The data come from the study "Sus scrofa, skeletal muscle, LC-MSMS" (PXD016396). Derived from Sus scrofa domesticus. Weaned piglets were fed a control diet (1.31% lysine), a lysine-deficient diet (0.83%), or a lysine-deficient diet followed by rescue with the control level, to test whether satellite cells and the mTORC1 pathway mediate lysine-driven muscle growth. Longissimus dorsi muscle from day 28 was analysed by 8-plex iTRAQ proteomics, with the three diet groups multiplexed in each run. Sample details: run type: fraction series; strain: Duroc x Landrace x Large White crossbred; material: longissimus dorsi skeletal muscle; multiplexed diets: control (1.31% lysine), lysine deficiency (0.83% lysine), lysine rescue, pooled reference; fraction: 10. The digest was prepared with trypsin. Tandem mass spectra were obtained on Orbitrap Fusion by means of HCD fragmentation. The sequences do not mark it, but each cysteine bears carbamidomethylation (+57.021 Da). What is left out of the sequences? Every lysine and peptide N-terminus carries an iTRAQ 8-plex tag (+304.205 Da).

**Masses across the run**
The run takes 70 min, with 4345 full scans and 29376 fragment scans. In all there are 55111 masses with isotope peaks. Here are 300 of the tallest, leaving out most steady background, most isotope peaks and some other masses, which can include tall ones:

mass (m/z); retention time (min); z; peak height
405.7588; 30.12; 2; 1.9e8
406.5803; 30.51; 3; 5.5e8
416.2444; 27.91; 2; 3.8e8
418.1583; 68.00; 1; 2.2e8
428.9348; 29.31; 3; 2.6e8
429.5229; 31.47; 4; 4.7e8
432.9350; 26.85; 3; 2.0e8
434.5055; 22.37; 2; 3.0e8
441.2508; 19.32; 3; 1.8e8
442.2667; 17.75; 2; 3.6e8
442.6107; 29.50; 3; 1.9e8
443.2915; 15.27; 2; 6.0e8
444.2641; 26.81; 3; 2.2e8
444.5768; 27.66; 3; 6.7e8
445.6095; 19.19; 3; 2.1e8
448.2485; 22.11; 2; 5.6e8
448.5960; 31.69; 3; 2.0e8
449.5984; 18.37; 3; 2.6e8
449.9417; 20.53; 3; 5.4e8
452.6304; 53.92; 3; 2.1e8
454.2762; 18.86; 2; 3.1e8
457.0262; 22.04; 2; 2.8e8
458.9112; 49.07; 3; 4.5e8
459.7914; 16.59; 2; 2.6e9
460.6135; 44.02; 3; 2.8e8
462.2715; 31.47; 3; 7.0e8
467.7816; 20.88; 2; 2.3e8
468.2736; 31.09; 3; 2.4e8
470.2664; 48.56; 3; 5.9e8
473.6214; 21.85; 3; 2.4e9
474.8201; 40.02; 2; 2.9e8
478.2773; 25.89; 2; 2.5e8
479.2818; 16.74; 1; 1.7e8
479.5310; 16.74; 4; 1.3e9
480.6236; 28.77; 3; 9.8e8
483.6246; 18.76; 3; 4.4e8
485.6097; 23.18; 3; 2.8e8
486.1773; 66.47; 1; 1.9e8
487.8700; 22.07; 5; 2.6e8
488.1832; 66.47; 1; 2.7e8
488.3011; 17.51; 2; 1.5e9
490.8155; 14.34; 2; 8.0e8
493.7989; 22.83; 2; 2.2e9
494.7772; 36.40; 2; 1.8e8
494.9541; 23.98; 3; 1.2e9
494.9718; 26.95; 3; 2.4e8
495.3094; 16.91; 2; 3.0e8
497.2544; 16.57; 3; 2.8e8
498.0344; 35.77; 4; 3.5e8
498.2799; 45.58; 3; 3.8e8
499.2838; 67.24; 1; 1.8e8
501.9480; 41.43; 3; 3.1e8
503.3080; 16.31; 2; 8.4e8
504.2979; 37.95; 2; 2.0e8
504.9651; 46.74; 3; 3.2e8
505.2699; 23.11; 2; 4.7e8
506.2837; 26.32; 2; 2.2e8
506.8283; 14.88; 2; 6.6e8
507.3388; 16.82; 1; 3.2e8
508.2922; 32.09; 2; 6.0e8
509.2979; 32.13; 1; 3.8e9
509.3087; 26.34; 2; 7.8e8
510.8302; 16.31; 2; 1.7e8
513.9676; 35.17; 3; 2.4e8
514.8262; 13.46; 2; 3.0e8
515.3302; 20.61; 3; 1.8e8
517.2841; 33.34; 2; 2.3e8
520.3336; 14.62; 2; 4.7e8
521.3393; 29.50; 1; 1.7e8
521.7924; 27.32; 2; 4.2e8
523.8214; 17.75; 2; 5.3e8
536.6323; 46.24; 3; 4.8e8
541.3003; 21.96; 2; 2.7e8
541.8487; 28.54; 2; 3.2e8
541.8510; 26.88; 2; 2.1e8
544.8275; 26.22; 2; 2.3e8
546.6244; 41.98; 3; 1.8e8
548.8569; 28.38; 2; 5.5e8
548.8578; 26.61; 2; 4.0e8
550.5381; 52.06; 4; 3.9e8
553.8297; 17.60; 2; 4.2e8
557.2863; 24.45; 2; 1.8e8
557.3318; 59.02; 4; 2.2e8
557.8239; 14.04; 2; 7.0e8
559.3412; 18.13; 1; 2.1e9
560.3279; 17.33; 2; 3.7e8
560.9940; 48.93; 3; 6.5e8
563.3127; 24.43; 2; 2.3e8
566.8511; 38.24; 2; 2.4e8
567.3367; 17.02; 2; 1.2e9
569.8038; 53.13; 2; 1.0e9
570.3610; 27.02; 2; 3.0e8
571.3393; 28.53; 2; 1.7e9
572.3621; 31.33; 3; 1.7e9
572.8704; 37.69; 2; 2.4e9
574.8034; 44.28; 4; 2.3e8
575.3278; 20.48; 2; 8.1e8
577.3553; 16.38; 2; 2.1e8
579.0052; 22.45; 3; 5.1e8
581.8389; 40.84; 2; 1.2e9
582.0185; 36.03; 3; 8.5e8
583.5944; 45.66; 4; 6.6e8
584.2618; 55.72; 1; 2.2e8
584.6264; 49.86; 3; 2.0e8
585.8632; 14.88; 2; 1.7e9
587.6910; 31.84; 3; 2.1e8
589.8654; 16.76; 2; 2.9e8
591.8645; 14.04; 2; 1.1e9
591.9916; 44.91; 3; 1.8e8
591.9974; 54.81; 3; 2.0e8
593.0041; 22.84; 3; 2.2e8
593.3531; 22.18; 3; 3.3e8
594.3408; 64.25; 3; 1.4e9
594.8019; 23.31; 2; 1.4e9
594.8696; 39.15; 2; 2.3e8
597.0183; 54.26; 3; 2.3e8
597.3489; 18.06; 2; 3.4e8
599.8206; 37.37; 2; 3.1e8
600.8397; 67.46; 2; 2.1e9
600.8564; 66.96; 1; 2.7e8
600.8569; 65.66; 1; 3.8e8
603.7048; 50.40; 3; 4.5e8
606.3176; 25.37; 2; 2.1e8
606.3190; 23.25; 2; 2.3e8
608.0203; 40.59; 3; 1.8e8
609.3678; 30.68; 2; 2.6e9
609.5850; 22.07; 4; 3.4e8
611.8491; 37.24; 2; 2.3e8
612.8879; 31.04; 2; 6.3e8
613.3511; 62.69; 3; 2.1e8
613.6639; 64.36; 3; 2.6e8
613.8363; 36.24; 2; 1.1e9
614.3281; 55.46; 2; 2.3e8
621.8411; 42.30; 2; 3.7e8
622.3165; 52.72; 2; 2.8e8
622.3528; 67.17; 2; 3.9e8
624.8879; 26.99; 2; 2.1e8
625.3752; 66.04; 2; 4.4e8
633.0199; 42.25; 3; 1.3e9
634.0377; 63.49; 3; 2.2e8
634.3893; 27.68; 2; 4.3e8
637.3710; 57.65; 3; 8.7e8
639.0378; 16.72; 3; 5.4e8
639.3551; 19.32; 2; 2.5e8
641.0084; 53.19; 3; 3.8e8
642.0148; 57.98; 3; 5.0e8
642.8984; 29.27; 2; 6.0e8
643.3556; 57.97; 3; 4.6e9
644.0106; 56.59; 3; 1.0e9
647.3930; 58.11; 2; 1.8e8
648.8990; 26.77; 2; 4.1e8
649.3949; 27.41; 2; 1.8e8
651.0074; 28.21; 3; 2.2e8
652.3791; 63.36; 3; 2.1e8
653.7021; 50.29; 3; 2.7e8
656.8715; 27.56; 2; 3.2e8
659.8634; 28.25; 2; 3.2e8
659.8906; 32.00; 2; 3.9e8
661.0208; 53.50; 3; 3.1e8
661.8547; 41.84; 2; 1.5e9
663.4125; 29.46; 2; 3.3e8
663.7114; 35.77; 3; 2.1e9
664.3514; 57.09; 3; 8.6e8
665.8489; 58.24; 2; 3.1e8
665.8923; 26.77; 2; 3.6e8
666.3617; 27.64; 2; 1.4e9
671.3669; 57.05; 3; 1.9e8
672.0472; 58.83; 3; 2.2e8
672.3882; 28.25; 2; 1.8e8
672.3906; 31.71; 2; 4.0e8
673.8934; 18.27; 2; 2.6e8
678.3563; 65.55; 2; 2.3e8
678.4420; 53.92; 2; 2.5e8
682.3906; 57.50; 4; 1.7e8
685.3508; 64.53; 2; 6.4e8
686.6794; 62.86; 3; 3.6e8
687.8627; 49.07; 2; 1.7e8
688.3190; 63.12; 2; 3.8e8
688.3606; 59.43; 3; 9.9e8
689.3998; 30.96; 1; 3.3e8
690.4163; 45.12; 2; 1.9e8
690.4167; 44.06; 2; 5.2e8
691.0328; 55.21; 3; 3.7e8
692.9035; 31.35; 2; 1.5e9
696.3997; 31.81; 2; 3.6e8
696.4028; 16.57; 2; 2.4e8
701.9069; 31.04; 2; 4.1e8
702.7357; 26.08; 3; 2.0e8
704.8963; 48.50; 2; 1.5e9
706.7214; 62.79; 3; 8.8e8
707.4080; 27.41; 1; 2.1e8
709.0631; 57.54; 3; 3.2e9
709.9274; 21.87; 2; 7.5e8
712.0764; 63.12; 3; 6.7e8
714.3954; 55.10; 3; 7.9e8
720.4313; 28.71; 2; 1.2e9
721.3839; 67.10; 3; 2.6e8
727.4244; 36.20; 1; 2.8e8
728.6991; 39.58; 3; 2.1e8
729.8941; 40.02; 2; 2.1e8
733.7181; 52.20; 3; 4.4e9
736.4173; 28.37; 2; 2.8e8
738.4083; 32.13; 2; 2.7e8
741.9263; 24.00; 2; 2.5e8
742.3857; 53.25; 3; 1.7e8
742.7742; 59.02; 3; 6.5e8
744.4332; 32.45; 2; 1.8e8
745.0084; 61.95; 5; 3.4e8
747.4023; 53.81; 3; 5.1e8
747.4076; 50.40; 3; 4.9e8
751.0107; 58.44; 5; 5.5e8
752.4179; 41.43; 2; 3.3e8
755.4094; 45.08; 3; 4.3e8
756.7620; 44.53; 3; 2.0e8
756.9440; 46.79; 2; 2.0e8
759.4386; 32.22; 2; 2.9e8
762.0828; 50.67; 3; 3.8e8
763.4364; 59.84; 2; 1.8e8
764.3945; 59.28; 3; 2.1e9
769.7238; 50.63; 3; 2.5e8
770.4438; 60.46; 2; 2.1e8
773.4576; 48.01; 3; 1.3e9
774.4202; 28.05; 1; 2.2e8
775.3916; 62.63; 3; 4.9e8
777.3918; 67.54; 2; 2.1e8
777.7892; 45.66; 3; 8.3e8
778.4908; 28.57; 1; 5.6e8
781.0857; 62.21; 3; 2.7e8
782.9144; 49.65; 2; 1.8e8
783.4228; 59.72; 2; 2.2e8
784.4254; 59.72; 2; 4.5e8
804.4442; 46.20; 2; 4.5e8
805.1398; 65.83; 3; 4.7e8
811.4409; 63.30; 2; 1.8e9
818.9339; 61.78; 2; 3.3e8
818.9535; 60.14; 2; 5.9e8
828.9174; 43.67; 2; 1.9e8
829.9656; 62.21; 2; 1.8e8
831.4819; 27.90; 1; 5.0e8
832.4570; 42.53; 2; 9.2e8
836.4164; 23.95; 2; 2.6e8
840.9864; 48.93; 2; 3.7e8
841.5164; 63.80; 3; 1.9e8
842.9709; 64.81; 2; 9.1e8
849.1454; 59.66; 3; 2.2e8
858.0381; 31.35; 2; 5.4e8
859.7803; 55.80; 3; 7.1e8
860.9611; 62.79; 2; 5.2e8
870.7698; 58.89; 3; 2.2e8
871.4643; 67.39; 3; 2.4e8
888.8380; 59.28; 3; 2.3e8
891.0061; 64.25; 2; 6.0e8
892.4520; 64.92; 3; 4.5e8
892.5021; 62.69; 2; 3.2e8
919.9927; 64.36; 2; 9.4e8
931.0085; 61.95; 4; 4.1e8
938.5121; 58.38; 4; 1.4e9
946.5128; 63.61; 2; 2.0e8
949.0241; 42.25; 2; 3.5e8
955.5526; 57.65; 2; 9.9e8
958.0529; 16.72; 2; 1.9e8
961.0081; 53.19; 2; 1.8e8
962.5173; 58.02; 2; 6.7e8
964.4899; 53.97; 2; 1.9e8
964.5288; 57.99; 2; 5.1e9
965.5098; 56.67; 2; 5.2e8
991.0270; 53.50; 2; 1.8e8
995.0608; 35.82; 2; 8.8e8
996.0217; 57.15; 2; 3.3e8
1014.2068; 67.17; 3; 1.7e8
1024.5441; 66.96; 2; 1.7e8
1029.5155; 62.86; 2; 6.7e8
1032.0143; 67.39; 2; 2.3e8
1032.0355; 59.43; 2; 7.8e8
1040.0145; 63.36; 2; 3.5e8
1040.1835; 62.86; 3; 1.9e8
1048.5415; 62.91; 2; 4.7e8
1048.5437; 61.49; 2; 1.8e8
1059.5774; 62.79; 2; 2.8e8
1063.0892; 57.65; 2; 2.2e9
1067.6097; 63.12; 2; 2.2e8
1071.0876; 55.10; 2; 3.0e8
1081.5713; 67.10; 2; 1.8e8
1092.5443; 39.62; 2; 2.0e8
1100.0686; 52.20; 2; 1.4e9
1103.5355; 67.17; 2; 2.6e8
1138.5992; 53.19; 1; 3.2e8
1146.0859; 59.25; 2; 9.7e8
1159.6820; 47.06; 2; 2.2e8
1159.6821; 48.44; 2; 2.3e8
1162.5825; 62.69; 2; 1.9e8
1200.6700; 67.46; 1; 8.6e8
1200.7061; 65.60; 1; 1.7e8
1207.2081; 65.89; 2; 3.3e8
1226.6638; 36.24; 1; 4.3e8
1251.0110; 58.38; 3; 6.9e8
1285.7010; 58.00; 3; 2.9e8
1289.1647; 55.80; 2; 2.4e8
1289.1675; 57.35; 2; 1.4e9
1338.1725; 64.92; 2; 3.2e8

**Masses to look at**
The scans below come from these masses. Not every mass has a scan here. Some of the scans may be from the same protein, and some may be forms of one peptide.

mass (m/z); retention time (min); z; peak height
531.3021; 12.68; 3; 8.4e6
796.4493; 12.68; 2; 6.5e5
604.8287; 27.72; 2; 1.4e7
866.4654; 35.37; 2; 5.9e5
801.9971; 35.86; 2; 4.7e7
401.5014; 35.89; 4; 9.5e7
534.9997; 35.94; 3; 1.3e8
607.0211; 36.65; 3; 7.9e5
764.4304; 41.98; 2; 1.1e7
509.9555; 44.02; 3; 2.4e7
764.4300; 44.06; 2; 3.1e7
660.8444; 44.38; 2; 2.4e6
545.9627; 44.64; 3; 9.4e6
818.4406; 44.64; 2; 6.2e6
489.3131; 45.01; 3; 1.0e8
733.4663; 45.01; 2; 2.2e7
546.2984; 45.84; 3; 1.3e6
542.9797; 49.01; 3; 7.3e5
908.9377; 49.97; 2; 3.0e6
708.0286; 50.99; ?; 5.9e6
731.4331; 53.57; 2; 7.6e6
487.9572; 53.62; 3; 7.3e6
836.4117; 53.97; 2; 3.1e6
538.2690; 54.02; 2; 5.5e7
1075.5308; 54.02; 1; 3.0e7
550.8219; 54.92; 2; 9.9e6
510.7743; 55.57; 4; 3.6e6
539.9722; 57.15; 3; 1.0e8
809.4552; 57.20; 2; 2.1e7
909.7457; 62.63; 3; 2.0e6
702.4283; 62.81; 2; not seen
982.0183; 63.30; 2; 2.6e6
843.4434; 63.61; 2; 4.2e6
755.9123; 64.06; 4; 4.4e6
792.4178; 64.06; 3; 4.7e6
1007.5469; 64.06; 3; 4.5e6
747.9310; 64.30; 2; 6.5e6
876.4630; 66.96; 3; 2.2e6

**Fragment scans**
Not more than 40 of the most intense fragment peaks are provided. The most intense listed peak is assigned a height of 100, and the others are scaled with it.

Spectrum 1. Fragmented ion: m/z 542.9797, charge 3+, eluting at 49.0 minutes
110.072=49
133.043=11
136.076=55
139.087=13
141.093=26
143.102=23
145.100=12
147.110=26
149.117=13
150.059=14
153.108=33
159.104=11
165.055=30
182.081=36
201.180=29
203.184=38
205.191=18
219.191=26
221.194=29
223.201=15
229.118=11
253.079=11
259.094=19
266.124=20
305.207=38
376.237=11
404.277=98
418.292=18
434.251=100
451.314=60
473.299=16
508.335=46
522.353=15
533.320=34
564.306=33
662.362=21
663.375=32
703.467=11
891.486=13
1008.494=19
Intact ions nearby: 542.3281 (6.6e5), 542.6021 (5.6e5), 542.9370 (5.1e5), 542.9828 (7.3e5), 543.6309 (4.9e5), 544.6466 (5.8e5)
What each peak is:
y1 +K: 451.31
y2 +G: 508.34
b1 +V: 404.28
b2 +C: 564.31
b3 +V: 663.38
b5 +ID: 891.49
imm(C(cam)): 133.04
cleaved tag: 305.21
Sequences that fit: {"VCVIDEVGK": "very strong"}

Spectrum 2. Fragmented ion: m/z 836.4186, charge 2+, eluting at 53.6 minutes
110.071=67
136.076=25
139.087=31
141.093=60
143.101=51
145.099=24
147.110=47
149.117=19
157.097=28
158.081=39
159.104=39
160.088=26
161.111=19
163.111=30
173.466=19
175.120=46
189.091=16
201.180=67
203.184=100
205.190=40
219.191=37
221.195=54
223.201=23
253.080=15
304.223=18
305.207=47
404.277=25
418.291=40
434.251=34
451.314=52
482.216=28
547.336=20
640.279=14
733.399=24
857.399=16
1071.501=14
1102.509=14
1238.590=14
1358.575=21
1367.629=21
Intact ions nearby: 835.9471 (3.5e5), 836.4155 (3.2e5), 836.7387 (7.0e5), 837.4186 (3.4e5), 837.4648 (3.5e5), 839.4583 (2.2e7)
What each peak is:
y1 +R: 175.12
y3 +FC: 482.22
y10: 1238.59
b1 +E: 434.25
Sequences that fit: {"ETLEQGLDFCR": "strong"}

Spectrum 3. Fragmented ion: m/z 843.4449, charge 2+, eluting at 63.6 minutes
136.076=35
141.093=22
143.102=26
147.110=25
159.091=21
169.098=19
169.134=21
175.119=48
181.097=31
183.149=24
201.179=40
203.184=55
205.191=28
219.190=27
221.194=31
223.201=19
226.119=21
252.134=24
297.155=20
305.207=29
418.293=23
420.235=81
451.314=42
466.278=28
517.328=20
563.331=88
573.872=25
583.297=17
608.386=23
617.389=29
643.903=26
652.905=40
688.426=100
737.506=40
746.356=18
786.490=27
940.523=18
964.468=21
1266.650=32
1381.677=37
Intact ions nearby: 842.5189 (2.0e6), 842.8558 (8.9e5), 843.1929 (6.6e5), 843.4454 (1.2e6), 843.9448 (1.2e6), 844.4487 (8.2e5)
What each peak is:
y1 +R: 175.12
y8: 940.52
y10 +YY: 1266.65
b1 +D: 420.24
b2 +Y: 583.30
b3 +Y: 746.36
b5 +FA: 964.47
imm(Y): 136.08
Sequences that fit: {"DYYFALAYTVR": "very strong"}

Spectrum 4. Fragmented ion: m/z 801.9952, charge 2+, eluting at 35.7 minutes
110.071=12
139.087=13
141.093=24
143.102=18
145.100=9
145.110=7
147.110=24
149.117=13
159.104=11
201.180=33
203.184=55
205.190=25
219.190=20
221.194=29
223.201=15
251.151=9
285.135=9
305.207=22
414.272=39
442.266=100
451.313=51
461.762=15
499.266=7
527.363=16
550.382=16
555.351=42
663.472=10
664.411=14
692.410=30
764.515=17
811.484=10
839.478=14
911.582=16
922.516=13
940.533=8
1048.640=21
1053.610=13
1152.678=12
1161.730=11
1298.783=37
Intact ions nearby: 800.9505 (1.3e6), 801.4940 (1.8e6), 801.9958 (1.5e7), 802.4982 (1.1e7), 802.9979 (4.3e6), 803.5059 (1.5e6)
What each peak is:
y1 +K: 451.31
y2 +V: 550.38
y3 +L: 663.47
y4 +T: 764.52
y5 +F: 911.58
y6 +H: 1048.64
y7 +L: 1161.73
b1 +H: 442.27
b2 +L: 555.35
b3 +H: 692.41
b4 +F: 839.48
b5 +T: 940.53
b6 +L: 1053.61
b7 +V: 1152.68
b5-H2O: 922.52
b5-H2O 2+: 461.76
a1: 414.27
a2: 527.36
a3: 664.41
a4: 811.48
LH internal: 251.15
HF internal: 285.14
LHFT internal: 499.27
imm(H): 110.07
Sequences that fit: {"HLHFTLVK": "very strong"}

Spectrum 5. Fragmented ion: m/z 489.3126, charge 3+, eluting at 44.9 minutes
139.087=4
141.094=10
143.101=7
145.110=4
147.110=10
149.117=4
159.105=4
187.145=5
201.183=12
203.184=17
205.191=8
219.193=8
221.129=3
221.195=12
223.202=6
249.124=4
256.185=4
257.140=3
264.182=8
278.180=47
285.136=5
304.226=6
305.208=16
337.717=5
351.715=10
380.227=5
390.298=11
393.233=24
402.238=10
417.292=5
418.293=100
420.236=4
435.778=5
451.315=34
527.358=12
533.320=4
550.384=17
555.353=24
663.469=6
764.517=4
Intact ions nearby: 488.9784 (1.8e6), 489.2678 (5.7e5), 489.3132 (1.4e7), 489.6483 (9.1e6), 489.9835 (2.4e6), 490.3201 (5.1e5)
Compared with scan 4, the neutral mass is about 137.06 Da lighter. Recurring here: that scan's y1, y2, y3 and y4. Moved by the same mass: that scan's b2 to 418.29 (b1 here), b3 to 555.35 (b2 here).
What each peak is:
y1 +K: 451.32
y2 +V: 550.38
y3 +L: 663.47
y4 +T: 764.52
b1 +L: 418.29
b2 +H: 555.35
b2 2+: 278.18
b3 2+ +F: 351.72
b4 2+ +T: 402.24
b4-H2O 2+: 393.23
a1: 390.30
a2: 527.36
FT-CO internal: 221.13
FT internal: 249.12
HF-CO internal: 257.14
HF internal: 285.14
Sequences that fit: {"LHFTLVK": "very strong"}

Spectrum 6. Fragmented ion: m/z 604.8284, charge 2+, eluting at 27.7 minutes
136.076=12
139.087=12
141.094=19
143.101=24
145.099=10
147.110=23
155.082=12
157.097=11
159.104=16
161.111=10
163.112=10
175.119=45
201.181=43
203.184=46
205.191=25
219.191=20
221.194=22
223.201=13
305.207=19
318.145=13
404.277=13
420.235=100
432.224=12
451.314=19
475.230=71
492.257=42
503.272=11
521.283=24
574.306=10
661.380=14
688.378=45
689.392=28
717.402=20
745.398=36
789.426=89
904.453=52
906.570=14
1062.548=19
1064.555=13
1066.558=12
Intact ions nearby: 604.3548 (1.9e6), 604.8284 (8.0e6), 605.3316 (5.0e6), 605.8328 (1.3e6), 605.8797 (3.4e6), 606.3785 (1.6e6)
What each peak is:
y1 +R: 175.12
y4 +PGY: 492.26
y6 +PV: 688.38
y7 +T: 789.43
b2 +DT: 521.28
b4 +PV: 717.40
y4-NH3: 475.23
b2-H2O: 503.27
PG internal: 155.08
PGY internal: 318.15
imm(Y): 136.08
Sequences that fit: {"DTPVPGYR": "very strong"}

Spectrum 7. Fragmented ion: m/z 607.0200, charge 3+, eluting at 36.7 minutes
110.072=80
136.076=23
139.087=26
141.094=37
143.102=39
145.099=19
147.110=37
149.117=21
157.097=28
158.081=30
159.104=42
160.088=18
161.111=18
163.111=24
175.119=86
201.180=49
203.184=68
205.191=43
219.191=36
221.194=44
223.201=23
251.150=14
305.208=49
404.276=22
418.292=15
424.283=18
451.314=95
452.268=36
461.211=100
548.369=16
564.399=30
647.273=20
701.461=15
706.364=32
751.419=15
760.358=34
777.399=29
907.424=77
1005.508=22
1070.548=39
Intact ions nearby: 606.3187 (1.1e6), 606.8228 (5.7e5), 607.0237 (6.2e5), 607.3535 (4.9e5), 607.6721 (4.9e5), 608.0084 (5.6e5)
What each peak is:
y1 +K: 451.31
y2 +I: 564.40
y3 +H: 701.46
b4: 706.36
b5 +A: 777.40
b7 +VE: 1005.51
imm(H): 110.07
Sequences that fit: {"TANDAVELHIK": "very strong"}

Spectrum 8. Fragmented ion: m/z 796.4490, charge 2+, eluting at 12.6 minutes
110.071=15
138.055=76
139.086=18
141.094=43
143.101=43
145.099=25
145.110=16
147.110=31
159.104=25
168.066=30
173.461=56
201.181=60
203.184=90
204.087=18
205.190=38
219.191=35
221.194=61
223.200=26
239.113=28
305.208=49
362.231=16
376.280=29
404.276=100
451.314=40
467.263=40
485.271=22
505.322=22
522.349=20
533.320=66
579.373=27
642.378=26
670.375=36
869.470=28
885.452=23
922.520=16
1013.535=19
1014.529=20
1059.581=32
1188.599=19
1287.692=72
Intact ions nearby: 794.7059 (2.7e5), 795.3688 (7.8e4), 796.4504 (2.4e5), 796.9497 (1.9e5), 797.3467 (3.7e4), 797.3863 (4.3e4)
What each peak is:
y1 +K: 451.31
y2 +A: 522.35
y3 +G: 579.37
y6 +TNQ: 922.52
y7 +H: 1059.58
y8 +E: 1188.60
b1 +V: 404.28
b2 +E: 533.32
b3 +H: 670.38
b5 +TN: 885.45
b6 +Q: 1013.54
a1: 376.28
a2: 505.32
a3: 642.38
imm(H): 110.07
cleaved tag: 305.21
b6 iso1: 1014.53
Sequences that fit: {"VEHTNQGAK": "very strong"}

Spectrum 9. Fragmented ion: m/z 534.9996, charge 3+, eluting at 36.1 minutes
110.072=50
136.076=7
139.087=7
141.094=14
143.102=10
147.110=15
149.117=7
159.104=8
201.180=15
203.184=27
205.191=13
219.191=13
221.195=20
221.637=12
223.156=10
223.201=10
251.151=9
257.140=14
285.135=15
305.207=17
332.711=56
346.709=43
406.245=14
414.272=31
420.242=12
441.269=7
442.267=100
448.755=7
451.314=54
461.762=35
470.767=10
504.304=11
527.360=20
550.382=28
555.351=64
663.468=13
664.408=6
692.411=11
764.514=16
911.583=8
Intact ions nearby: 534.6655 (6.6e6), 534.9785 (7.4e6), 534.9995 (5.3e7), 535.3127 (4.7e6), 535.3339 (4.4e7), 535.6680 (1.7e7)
Same neutral mass as scan 4, in a different charge state and at about the same time. Recurring here: that scan's b1, b2, b3, y1, y2, y3, y4 and y5.
What each peak is:
y1 +K: 451.31
y2 +V: 550.38
y3 +L: 663.47
y4 +T: 764.51
y5 +F: 911.58
b1 +H: 442.27
b1 2+: 221.64
b2 +L: 555.35
b3 +H: 692.41
b3 2+: 346.71
b4 2+ +F: 420.24
b5 2+ +T: 470.77
b5-H2O 2+: 461.76
a1: 414.27
a2: 527.36
a3: 664.41
LH-CO internal: 223.16
LH internal: 251.15
HF-CO internal: 257.14
HF internal: 285.14
imm(H): 110.07
Sequences that fit: {"HLHFTLVK": "very strong"}

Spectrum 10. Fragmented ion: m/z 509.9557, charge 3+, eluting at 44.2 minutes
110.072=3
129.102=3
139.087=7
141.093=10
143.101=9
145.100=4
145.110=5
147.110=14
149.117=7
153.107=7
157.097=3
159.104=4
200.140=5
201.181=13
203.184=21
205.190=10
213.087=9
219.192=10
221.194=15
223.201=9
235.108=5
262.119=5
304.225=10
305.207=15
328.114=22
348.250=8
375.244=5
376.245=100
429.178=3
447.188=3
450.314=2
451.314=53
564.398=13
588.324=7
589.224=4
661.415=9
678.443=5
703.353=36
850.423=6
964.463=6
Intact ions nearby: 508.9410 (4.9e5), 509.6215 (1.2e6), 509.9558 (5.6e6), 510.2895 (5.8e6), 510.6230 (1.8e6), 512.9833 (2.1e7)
What each peak is:
y1 +K: 451.31
y2 +L: 564.40
y3 +N: 678.44
b1 +A: 376.25
b3 +PN[+0.9840]: 588.32
b4 +D: 703.35
b5 +F: 850.42
b6 +N: 964.46
y3-NH3: 661.42
a1: 348.25
PN[+0.9840] internal: 213.09
FN internal: 262.12
PN[+0.9840]D internal: 328.11
PN[+0.9840]DFN internal: 589.22
Sequences that fit: {"APN[+0.9840]DFNLK": "strong"}

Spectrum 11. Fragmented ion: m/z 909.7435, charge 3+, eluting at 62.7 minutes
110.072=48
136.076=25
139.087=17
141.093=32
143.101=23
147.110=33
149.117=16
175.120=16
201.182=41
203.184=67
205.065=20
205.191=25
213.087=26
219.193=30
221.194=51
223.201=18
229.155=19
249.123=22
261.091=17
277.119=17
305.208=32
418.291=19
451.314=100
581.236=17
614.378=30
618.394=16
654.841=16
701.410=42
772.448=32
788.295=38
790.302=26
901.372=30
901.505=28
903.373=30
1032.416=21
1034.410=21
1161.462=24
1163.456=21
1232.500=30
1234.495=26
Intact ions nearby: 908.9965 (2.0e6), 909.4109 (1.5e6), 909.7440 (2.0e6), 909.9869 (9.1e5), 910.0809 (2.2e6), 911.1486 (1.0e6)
What each peak is: nothing assigned
Sequences that fit: not identified

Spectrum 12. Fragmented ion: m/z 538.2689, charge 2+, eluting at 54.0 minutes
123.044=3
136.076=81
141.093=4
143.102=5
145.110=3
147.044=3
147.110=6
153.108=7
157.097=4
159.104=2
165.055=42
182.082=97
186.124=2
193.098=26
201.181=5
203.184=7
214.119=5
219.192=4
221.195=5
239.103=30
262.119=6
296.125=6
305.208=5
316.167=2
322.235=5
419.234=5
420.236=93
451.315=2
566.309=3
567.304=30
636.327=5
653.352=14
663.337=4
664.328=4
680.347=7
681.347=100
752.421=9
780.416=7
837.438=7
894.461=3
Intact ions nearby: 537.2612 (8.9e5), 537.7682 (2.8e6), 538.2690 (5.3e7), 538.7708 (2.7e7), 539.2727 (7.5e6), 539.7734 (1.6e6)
What each peak is:
y1 +Y: 182.08
y2 +G: 239.10
y3 +G: 296.13
b1 +D: 420.24
b2 +F: 567.30
b3 +N: 681.35
b4 +V: 780.42
b5 +G: 837.44
b6 +G: 894.46
b3-H2O: 663.34
b3-NH3: 664.33
a3: 653.35
a4: 752.42
VG internal: 157.10
NV-CO internal: 186.12
NV internal: 214.12
FN internal: 262.12
imm(Y): 136.08
Sequences that fit: {"DFNVGGY": "very strong"}

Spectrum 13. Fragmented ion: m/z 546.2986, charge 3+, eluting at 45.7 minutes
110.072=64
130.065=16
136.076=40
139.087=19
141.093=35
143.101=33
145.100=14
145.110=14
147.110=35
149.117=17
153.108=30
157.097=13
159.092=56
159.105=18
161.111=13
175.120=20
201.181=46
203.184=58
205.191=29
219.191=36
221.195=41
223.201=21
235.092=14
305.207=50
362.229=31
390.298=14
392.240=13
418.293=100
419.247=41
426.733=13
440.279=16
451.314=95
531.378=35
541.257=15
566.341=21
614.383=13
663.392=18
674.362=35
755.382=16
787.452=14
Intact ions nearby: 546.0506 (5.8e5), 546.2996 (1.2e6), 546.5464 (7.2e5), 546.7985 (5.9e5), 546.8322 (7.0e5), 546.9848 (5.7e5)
What each peak is:
y1 +K: 451.31
y2 +D: 566.34
y3 +P: 663.39
b4: 755.38
Sequences that fit: {"TSFDAFPDK as its M+1 isotope": "weak"}

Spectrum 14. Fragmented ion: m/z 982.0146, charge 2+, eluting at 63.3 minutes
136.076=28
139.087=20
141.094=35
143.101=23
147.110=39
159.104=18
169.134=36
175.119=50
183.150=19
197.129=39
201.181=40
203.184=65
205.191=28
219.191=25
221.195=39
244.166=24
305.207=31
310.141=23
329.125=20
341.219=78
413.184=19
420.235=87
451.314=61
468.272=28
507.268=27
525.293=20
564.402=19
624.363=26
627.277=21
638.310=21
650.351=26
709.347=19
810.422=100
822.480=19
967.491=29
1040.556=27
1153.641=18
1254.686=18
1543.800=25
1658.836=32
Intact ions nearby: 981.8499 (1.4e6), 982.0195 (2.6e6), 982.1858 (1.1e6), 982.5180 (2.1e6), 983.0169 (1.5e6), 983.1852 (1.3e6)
What each peak is:
y1 +R: 175.12
y10: 1040.56
y11 +L: 1153.64
y12 +T: 1254.69
y15 +SMA: 1543.80
b1 +D: 420.24
b2 +S: 507.27
b3 +M: 638.31
b4 +A: 709.35
imm(Y): 136.08
Sequences that fit: {"DSMATLGLAAYGYGIR": "strong"}

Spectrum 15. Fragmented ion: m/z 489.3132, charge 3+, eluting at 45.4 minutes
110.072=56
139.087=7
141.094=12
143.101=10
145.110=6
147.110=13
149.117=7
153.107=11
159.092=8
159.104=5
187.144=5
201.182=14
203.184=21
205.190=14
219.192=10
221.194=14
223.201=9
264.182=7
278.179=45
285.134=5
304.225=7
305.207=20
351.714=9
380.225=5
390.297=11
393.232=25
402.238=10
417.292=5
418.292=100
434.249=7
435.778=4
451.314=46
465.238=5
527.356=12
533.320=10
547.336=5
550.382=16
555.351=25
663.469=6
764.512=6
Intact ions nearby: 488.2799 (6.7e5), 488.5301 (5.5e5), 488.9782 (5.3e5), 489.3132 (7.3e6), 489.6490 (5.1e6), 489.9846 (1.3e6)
Same precursor as scan 5 and at about the same time. The peaks in common include scan 5's b2, b2 2+, b3 2+, b4 2+, y1, y2, y3 and y4.
What each peak is:
y1 +K: 451.31
y2 +V: 550.38
y3 +L: 663.47
y4 +T: 764.51
b1 +L: 418.29
b2 +H: 555.35
b2 2+: 278.18
b3 2+ +F: 351.71
b4 2+ +T: 402.24
b4-H2O 2+: 393.23
a1: 390.30
a2: 527.36
HF internal: 285.13
imm(H): 110.07
Sequences that fit: {"LHFTLVK": "very strong"}

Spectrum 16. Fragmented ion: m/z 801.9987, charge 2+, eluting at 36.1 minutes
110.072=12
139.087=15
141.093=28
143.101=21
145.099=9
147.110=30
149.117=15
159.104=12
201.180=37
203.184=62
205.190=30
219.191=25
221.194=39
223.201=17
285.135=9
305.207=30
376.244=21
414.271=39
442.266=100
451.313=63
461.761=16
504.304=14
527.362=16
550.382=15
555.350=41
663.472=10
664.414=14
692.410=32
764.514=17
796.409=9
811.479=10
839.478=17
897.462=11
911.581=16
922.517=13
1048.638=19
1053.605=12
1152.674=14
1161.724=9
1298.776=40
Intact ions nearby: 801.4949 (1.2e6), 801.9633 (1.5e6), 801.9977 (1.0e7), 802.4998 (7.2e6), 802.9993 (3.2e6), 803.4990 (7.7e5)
Same neutral mass as scan 9, at another charge and at about the same time. Recurring here: scan 9's b1, b2, b3, y1, y2, y3, y4 and y5.
What each peak is:
y1 +K: 451.31
y2 +V: 550.38
y3 +L: 663.47
y4 +T: 764.51
y5 +F: 911.58
y6 +H: 1048.64
y7 +L: 1161.72
b1 +H: 442.27
b2 +L: 555.35
b3 +H: 692.41
b4 +F: 839.48
b6 +TL: 1053.61
b7 +V: 1152.67
b5-H2O: 922.52
b5-H2O 2+: 461.76
a1: 414.27
a2: 527.36
a3: 664.41
a4: 811.48
HF internal: 285.14
imm(H): 110.07
Sequences that fit: {"HLHFTLVK": "very strong"}

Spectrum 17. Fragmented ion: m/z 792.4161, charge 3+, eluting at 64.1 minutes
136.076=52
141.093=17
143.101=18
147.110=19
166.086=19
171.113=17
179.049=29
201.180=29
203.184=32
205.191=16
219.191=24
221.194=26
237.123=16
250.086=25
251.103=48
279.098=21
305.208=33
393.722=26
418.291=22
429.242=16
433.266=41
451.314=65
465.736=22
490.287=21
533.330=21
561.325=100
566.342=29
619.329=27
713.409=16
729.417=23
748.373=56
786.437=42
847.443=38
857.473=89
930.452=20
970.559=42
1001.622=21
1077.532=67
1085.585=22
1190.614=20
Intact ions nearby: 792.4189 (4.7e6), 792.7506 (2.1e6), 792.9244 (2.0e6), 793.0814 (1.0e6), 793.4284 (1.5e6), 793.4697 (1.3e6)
What each peak is:
y1 +K: 451.31
y2 +D: 566.34
y3 +F: 713.41
b1 +Q: 433.27
b3 +AD: 619.33
b4 +E: 748.37
b5 +V: 847.44
b7 +TE: 1077.53
b8 +I: 1190.61
Sequences that fit: {"QADEVTEIMLNNFDK": "very strong"}

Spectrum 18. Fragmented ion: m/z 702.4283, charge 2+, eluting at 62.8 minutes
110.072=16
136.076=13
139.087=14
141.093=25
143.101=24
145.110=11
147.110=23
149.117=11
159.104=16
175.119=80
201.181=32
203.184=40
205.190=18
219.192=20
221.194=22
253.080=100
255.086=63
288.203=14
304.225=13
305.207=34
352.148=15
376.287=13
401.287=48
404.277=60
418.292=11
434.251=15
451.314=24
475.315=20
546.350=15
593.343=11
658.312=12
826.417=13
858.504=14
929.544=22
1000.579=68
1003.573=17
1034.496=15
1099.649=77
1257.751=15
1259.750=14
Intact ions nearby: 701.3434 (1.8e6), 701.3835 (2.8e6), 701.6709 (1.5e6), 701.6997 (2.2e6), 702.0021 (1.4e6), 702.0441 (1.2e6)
What each peak is:
y1 +R: 175.12
y2 +I: 288.20
y3 +I: 401.29
y7: 858.50
y8 +A: 929.54
y9 +A: 1000.58
b2 +VA: 475.32
b7: 1003.57
a1: 376.29
Sequences that fit: {"VAATLQDIIR": "very strong"}

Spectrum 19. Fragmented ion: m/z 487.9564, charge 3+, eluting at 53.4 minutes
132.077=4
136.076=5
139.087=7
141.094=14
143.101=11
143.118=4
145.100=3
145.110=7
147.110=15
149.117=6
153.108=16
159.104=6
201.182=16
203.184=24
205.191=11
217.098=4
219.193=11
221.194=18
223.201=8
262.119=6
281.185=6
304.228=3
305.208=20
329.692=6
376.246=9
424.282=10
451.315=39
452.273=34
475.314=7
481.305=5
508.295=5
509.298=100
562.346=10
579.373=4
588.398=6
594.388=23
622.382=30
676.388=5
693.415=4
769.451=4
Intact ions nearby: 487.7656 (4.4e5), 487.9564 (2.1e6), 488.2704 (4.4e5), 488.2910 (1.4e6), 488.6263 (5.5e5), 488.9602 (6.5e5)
What each peak is:
y1 +K: 451.32
y2 +Q: 579.37
y3 +N: 693.42
b2 +FG: 509.30
b3 +I: 622.38
b4 +F: 769.45
y2-NH3: 562.35
y3-NH3: 676.39
a1: 424.28
a2: 481.31
a3: 594.39
FN internal: 262.12
Sequences that fit: {"FGIFNQK": "very strong"}

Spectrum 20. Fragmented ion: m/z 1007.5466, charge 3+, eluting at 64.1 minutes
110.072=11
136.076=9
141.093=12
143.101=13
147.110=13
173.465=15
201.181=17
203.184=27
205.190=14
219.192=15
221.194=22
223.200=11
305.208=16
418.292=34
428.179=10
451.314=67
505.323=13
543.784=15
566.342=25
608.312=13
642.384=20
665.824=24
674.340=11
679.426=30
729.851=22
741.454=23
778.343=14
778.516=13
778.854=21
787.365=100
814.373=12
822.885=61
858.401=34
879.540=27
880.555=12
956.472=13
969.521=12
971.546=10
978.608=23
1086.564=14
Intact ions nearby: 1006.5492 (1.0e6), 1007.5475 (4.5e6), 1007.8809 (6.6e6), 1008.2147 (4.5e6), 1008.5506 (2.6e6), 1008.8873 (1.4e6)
What each peak is:
y1 +K: 451.31
y2 +D: 566.34
y3 +L: 679.43
y5 +TV: 879.54
y6 +V: 978.61
b1 +L: 418.29
b2 +S: 505.32
b3 +H: 642.38
b4 +V: 741.45
b6 +TE: 971.55
b7 +D: 1086.56
b7 2+: 543.78
b8 2+ +E: 608.31
b9 2+ +D: 665.82
b10 2+ +Q: 729.85
b11 2+ +D: 787.37
b12 2+ +A: 822.89
b13 2+ +A: 858.40
b11-NH3 2+: 778.85
b12-NH3 2+: 814.37
b15-H2O 2+: 956.47
imm(H): 110.07
Sequences that fit: {"LSHVTEDEDQDAALTIVTVLDK": "very strong"}

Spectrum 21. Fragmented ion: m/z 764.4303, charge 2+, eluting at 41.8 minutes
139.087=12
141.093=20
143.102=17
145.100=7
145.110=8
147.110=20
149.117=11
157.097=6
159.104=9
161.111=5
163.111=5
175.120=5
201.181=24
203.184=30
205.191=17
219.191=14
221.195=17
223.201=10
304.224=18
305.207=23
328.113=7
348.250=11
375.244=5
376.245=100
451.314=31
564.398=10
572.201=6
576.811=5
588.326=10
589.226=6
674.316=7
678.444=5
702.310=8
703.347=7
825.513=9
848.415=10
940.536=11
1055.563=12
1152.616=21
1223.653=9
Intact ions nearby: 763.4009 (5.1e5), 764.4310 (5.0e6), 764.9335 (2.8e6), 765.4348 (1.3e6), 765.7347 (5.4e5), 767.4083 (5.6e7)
Same neutral mass as scan 10, in a different charge state, but 2 min earlier. Recurring here: scan 10's b1, b3, b4, y1, y2 and y3.
What each peak is:
y1 +K: 451.31
y2 +L: 564.40
y3 +N: 678.44
y4 +F: 825.51
y5 +D: 940.54
y6 +N[+0.9840]: 1055.56
y7 +P: 1152.62
y7 2+: 576.81
b1 +A: 376.25
b3 +PN[+0.9840]: 588.33
b4 +D: 703.35
a1: 348.25
PN[+0.9840]D internal: 328.11
PN[+0.9840]DFN internal: 589.23
PN[+0.9840]DFNL internal: 702.31
Sequences that fit: {"APN[+0.9840]DFNLK": "very strong"}

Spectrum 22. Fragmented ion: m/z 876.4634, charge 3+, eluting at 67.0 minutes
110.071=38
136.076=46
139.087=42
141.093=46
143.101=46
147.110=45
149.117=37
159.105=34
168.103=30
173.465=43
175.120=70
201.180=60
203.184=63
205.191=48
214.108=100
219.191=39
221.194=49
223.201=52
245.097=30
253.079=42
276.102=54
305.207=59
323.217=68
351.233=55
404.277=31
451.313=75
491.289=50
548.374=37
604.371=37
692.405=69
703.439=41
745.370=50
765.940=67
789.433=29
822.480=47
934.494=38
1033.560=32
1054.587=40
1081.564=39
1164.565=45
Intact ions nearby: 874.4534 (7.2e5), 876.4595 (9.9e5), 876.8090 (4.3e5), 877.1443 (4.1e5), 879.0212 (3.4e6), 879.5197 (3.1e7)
What each peak is:
y1 +R: 175.12
y7: 789.43
y10 +PYD: 1164.57
b1 +W: 491.29
b5: 934.49
b6 +V: 1033.56
imm(Y): 136.08
Sequences that fit: {"WVDTQVVLAM[+15.9949]PYDTPVPGYR": "strong"}

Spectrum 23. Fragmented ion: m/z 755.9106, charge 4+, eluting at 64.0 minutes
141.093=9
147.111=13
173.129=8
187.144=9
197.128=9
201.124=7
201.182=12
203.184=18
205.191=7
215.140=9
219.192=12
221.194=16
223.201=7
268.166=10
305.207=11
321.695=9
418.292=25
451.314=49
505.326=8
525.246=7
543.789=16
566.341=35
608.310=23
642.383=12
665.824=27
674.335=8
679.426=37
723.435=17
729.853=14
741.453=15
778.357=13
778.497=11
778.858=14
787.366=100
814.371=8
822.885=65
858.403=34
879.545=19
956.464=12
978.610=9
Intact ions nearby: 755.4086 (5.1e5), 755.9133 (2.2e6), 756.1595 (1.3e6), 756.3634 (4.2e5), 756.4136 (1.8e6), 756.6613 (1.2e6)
Same neutral mass as scan 20, in a different charge state and at about the same time. Shared peaks include scan 20's b11 2+, b12 2+, b13 2+, y1, y2, y3, y5 and y6.
What each peak is:
y1 +K: 451.31
y2 +D: 566.34
y3 +L: 679.43
y4 +V: 778.50
y5 +T: 879.55
y6 +V: 978.61
b1 +L: 418.29
b2 +S: 505.33
b3 +H: 642.38
b3 2+: 321.70
b4 +V: 741.45
b7 2+ +TED: 543.79
b8 2+ +E: 608.31
b9 2+ +D: 665.82
b10 2+ +Q: 729.85
b11 2+ +D: 787.37
b12 2+ +A: 822.89
b13 2+ +A: 858.40
b4-H2O: 723.44
b11-H2O 2+: 778.36
b11-NH3 2+: 778.86
b12-NH3 2+: 814.37
b15-H2O 2+: 956.46
VT-CO internal: 173.13
LT-CO internal: 187.14
LT-H2O internal: 197.13
VT internal: 201.12
LT internal: 215.14
Sequences that fit: {"LSHVTEDEDQDAALTIVTVLDK": "very strong"}

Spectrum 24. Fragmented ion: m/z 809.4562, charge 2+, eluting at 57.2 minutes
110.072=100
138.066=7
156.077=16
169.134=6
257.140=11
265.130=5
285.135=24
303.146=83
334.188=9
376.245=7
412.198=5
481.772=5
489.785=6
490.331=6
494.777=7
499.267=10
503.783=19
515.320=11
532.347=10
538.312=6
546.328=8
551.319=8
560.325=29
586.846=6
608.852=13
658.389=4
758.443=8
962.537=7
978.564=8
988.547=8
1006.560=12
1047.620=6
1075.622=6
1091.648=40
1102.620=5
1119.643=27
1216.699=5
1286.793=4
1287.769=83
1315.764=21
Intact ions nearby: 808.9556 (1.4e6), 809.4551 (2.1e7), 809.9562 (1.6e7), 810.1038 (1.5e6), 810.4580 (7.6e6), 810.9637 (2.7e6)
What each peak is:
y2 +HF: 303.15
y4 +PV: 499.27
b1 +A: 376.25
b2 +R: 532.35
b4 +PE: 758.44
b6 +FT: 1006.56
b6 2+: 503.78
b7 +L: 1119.64
b7 2+: 560.33
b8 +P: 1216.70
b8 2+: 608.85
b9 +V: 1315.76
b9 2+: 658.39
y2-H2O: 285.14
b2-NH3: 515.32
b6-H2O: 988.55
b6-H2O 2+: 494.78
b7-NH3: 1102.62
b7-H2O 2+: 551.32
a6: 978.56
a7: 1091.65
a9: 1287.77
PVH internal: 334.19
imm(H): 110.07
Sequences that fit: {"ARPEFTLPVHF": "very strong"}

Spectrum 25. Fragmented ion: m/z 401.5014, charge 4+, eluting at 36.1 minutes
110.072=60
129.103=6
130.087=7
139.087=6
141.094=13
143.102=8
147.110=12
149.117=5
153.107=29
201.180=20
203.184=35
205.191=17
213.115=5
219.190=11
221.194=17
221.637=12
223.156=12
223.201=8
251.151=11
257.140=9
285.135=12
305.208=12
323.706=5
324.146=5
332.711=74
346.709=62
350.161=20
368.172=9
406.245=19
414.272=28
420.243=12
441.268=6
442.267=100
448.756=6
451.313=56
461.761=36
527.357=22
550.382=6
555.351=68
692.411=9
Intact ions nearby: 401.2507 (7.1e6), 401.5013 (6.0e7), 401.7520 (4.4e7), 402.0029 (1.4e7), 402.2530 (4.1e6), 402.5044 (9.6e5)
Same neutral mass as scan 9, at another charge and at about the same time. Shared peaks include that scan's b1, b1 2+, b2, b3, b3 2+, b4 2+, y1 and y2.
What each peak is:
y1 +K: 451.31
y2 +V: 550.38
b1 +H: 442.27
b1 2+: 221.64
b2 +L: 555.35
b3 +H: 692.41
b3 2+: 346.71
b4 2+ +F: 420.24
b5-H2O 2+: 461.76
a1: 414.27
a2: 527.36
imm(H): 110.07
cleaved tag: 305.21
Sequences that fit: {"HLHFTLVK": "very strong"}

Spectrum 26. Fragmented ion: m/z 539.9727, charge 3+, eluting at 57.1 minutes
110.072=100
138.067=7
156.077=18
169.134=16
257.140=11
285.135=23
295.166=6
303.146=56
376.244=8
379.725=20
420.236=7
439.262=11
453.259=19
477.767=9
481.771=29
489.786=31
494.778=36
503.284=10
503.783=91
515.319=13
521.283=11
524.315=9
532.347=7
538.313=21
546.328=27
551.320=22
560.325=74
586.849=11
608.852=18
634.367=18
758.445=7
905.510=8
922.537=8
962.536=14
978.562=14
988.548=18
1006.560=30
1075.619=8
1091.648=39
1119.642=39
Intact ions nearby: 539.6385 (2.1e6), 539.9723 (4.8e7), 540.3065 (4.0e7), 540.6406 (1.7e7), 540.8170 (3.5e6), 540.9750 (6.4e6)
The same neutral mass as scan 24, at another charge and at about the same time. The peaks in common include that scan's b2, b4, b6, b6 2+, b7, b7 2+, b8 2+ and y2.
What each peak is:
y2 +HF: 303.15
b2 +AR: 532.35
b4 +PE: 758.45
b4 2+: 379.73
b5 +F: 905.51
b5 2+: 453.26
b6 +T: 1006.56
b6 2+: 503.78
b7 +L: 1119.64
b7 2+: 560.33
b8 2+ +P: 608.85
y2-H2O: 285.14
b2-NH3: 515.32
b6-H2O: 988.55
b6-H2O 2+: 494.78
b7-H2O 2+: 551.32
a6: 978.56
a7: 1091.65
imm(H): 110.07
Sequences that fit: {"ARPEFTLPVHF": "very strong"}

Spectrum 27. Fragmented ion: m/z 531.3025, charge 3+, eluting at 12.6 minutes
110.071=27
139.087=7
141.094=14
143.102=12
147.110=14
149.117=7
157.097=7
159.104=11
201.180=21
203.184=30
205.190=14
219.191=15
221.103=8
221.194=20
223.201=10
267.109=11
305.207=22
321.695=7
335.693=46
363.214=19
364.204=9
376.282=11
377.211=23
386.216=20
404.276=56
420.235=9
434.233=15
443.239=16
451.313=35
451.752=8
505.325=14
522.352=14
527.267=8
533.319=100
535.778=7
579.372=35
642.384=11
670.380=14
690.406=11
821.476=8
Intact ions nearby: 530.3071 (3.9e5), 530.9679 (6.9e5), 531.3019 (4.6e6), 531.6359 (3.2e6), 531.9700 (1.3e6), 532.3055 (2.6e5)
Same neutral mass as scan 8, at another charge and at about the same time. Recurring here: scan 8's b1, b2, b3, y1, y2 and y3.
What each peak is:
y1 +K: 451.31
y2 +A: 522.35
y3 +G: 579.37
y5 +NQ: 821.48
b1 +V: 404.28
b2 +E: 533.32
b3 +H: 670.38
b3 2+: 335.69
b4 2+ +T: 386.22
b5 2+ +N: 443.24
b7 2+ +QG: 535.78
y4-NH3: 690.41
b4-H2O 2+: 377.21
b5-H2O 2+: 434.23
b7-NH3 2+: 527.27
a1: 376.28
a2: 505.33
a3: 642.38
EH internal: 267.11
imm(H): 110.07
Sequences that fit: {"VEHTNQGAK": "very strong"}

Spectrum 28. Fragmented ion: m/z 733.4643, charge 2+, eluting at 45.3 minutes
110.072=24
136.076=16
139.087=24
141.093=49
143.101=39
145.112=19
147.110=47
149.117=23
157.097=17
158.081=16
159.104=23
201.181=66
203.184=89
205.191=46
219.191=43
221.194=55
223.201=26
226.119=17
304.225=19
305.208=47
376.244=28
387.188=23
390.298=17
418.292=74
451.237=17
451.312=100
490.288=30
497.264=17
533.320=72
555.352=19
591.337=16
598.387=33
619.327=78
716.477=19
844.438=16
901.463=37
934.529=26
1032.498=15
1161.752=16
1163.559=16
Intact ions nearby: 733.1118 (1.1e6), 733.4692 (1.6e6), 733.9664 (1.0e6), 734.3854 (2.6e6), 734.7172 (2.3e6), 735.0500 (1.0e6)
What each peak is:
y1 +K: 451.31
y2 +F: 598.39
b1 +I: 418.29
b2 +H: 555.35
b4-H2O 2+: 376.24
a1: 390.30
imm(H): 110.07
Sequences that fit: {"IHLTVFK": "weak", "LHFTLVK": "very weak"}
Another sequence also explains some of the peaks.

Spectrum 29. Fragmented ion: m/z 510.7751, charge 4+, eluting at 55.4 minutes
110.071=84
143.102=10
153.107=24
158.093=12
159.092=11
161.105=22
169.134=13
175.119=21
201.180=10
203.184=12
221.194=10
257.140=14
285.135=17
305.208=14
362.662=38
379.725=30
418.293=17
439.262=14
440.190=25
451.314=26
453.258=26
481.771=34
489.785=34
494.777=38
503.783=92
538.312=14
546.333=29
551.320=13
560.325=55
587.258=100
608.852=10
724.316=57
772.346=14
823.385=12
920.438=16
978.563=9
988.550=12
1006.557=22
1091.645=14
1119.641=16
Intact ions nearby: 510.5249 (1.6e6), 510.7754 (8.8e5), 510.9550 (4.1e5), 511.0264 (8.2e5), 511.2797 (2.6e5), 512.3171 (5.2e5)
What each peak is:
y1 +R: 175.12
y8: 988.55
y8 2+: 494.78
b4 2+: 379.73
b5 2+ +F: 453.26
y1-NH3: 158.09
imm(H): 110.07
Sequences that fit: {"ARPEFM[+15.9949]LPVHFYGR": "strong"}

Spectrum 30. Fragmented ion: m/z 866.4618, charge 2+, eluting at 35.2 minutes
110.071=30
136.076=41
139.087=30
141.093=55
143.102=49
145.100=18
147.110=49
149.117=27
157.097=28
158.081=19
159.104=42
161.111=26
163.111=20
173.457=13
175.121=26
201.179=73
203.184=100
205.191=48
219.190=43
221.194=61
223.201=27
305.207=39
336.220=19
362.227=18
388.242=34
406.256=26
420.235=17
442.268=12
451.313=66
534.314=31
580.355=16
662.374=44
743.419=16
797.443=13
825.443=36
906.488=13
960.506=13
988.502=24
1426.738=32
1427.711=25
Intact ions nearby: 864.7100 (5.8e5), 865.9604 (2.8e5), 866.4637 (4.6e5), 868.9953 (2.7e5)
What each peak is:
y1 +K: 451.31
y2 +E: 580.36
y3 +Y: 743.42
y4 +Y: 906.49
b1 +T: 406.26
b2 +Q: 534.31
b3 +Q: 662.37
b4 +Y: 825.44
b5 +Y: 988.50
a4: 797.44
a5: 960.51
imm(Y): 136.08
Sequences that fit: {"TQQYYYEK as its M+1 isotope": "very strong"}

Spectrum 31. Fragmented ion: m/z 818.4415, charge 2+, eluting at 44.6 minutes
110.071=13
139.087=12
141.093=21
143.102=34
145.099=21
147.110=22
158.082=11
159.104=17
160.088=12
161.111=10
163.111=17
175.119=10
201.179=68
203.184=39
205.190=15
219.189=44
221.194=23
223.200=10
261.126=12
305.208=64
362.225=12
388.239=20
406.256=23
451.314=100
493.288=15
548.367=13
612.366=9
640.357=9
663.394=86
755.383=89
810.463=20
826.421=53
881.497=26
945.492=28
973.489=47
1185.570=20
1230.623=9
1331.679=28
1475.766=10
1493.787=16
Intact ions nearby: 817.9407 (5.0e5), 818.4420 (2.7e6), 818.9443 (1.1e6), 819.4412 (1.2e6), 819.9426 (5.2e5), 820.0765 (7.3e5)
What each peak is:
y1 +K: 451.31
y3 +PD: 663.39
y4 +F: 810.46
y5 +A: 881.50
y8 +SFD: 1230.62
b1 +T: 406.26
b2 +S: 493.29
b3 +F: 640.36
b4 +D: 755.38
b5 +A: 826.42
b6 +F: 973.49
b8 +PD: 1185.57
a3: 612.37
a6: 945.49
Sequences that fit: {"TSFDAFPDK": "very strong"}

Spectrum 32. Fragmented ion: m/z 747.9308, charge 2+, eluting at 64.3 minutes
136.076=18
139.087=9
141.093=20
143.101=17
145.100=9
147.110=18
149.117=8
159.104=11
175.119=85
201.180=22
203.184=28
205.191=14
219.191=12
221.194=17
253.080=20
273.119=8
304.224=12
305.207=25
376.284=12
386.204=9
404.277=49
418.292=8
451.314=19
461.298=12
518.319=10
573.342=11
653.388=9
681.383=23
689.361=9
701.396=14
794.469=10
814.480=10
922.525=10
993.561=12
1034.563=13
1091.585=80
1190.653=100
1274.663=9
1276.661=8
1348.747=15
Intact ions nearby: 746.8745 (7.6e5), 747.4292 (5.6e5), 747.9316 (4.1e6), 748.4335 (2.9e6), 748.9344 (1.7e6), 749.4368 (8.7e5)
What each peak is:
y1 +R: 175.12
y5: 573.34
y6 +Q: 701.40
y7 +I: 814.48
y9 +GY: 1034.56
y10 +G: 1091.59
b1 +V: 404.28
b2 +G: 461.30
b3 +G: 518.32
b4 +Y: 681.38
b5 +I: 794.47
b6 +Q: 922.53
b7 +A: 993.56
y2-NH3: 273.12
y3-NH3: 386.20
a1: 376.28
a4: 653.39
imm(Y): 136.08
Sequences that fit: {"VGGYIQAVLDR": "very strong"}

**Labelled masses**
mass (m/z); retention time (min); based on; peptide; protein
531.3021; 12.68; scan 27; VEHTNQGAK; Alpha-1,4 glucan phosphorylase (A0A8D2C2H4)
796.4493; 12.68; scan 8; VEHTNQGAK; Alpha-1,4 glucan phosphorylase (A0A8D2C2H4)
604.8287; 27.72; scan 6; DTPVPGYR; Alpha-1,4 glucan phosphorylase (A0A8D2C2H4)
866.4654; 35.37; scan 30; TQQYYYEK as its M+1 isotope; a variant or close relative of Alpha-1,4 glucan phosphorylase (A0A8D2C2H4)
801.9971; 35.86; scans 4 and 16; HLHFTLVK; Alpha-1,4 glucan phosphorylase (A0A8D2C2H4)
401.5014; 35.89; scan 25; HLHFTLVK; Alpha-1,4 glucan phosphorylase (A0A8D2C2H4)
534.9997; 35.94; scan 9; HLHFTLVK; Alpha-1,4 glucan phosphorylase (A0A8D2C2H4)
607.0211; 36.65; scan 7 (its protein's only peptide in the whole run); TANDAVELHIK; Prostaglandin F2 receptor negative regulator (A0A8D1GPE4) (rests on one peptide)
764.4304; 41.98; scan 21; APN[+0.9840]DFNLK; Alpha-1,4 glucan phosphorylase (A0A8D2C2H4)
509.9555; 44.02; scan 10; APN[+0.9840]DFNLK; Alpha-1,4 glucan phosphorylase (A0A8D2C2H4)
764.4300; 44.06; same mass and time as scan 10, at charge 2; APN[+0.9840]DFNLK; Alpha-1,4 glucan phosphorylase (A0A8D2C2H4)
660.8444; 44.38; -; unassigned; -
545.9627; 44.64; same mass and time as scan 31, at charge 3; TSFDAFPDK; Alpha-1,4 glucan phosphorylase (A0A8D2C2H4)
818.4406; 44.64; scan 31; TSFDAFPDK; Alpha-1,4 glucan phosphorylase (A0A8D2C2H4)
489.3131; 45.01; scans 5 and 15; LHFTLVK; Alpha-1,4 glucan phosphorylase (A0A8D2C2H4)
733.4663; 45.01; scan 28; IHLTVFK (uncertain); -
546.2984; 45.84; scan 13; TSFDAFPDK as its M+1 isotope (uncertain); Alpha-1,4 glucan phosphorylase (A0A8D2C2H4), if the peptide is right
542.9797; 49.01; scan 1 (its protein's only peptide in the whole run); VCVIDEVGK; Nucleoside-triphosphatase, cancer-related (A0A8D0RN23) (rests on one peptide)
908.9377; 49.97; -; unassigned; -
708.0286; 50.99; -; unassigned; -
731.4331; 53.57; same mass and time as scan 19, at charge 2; FGIFNQK; Alpha-1,4 glucan phosphorylase (A0A8D2C2H4)
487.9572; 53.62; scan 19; FGIFNQK; Alpha-1,4 glucan phosphorylase (A0A8D2C2H4)
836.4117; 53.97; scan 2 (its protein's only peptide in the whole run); ETLEQGLDFCR; LSS (rests on one peptide)
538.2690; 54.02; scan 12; DFNVGGY; Alpha-1,4 glucan phosphorylase (A0A8D2C2H4)
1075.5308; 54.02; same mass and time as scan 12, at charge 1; DFNVGGY; Alpha-1,4 glucan phosphorylase (A0A8D2C2H4)
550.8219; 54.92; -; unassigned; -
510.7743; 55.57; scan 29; ARPEFM[+15.9949]LPVHFYGR; a variant or close relative of Alpha-1,4 glucan phosphorylase (A0A8D2C2H4)
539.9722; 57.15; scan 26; ARPEFTLPVHF; Alpha-1,4 glucan phosphorylase (A0A8D2C2H4)
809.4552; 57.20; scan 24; ARPEFTLPVHF; Alpha-1,4 glucan phosphorylase (A0A8D2C2H4)
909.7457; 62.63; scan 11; unassigned; -
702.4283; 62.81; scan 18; VAATLQDIIR; Alpha-1,4 glucan phosphorylase (A0A8D2C2H4)
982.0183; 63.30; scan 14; DSMATLGLAAYGYGIR; Alpha-1,4 glucan phosphorylase (A0A8D2C2H4)
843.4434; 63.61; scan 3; DYYFALAYTVR; Alpha-1,4 glucan phosphorylase (A0A8D2C2H4)
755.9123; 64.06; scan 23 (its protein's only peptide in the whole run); LSHVTEDEDQDAALTIVTVLDK; Muscle-restricted coiled-coil protein (A0A8D0MW64) (rests on one peptide)
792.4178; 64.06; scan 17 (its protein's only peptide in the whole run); QADEVTEIMLNNFDK; Vesicle-associated membrane protein 5 (A0A8D0U0X9) (rests on one peptide)
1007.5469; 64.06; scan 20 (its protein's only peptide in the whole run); LSHVTEDEDQDAALTIVTVLDK; Muscle-restricted coiled-coil protein (A0A8D0MW64) (rests on one peptide)
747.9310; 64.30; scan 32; VGGYIQAVLDR; Alpha-1,4 glucan phosphorylase (A0A8D2C2H4)
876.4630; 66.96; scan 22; WVDTQVVLAM[+15.9949]PYDTPVPGYR; Alpha-1,4 glucan phosphorylase (A0A8D2C2H4)

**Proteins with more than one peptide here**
- Scans 3, 4, 5, 6, 8, 9, 10, 12, 14, 15, 16, 18, 19, 21, 22, 24, 25, 26, 27, 29, 30, 31 and 32: 16 peptides of Alpha-1,4 glucan phosphorylase (A0A8D2C2H4) or of its close relatives. Scan 13 may belong here too.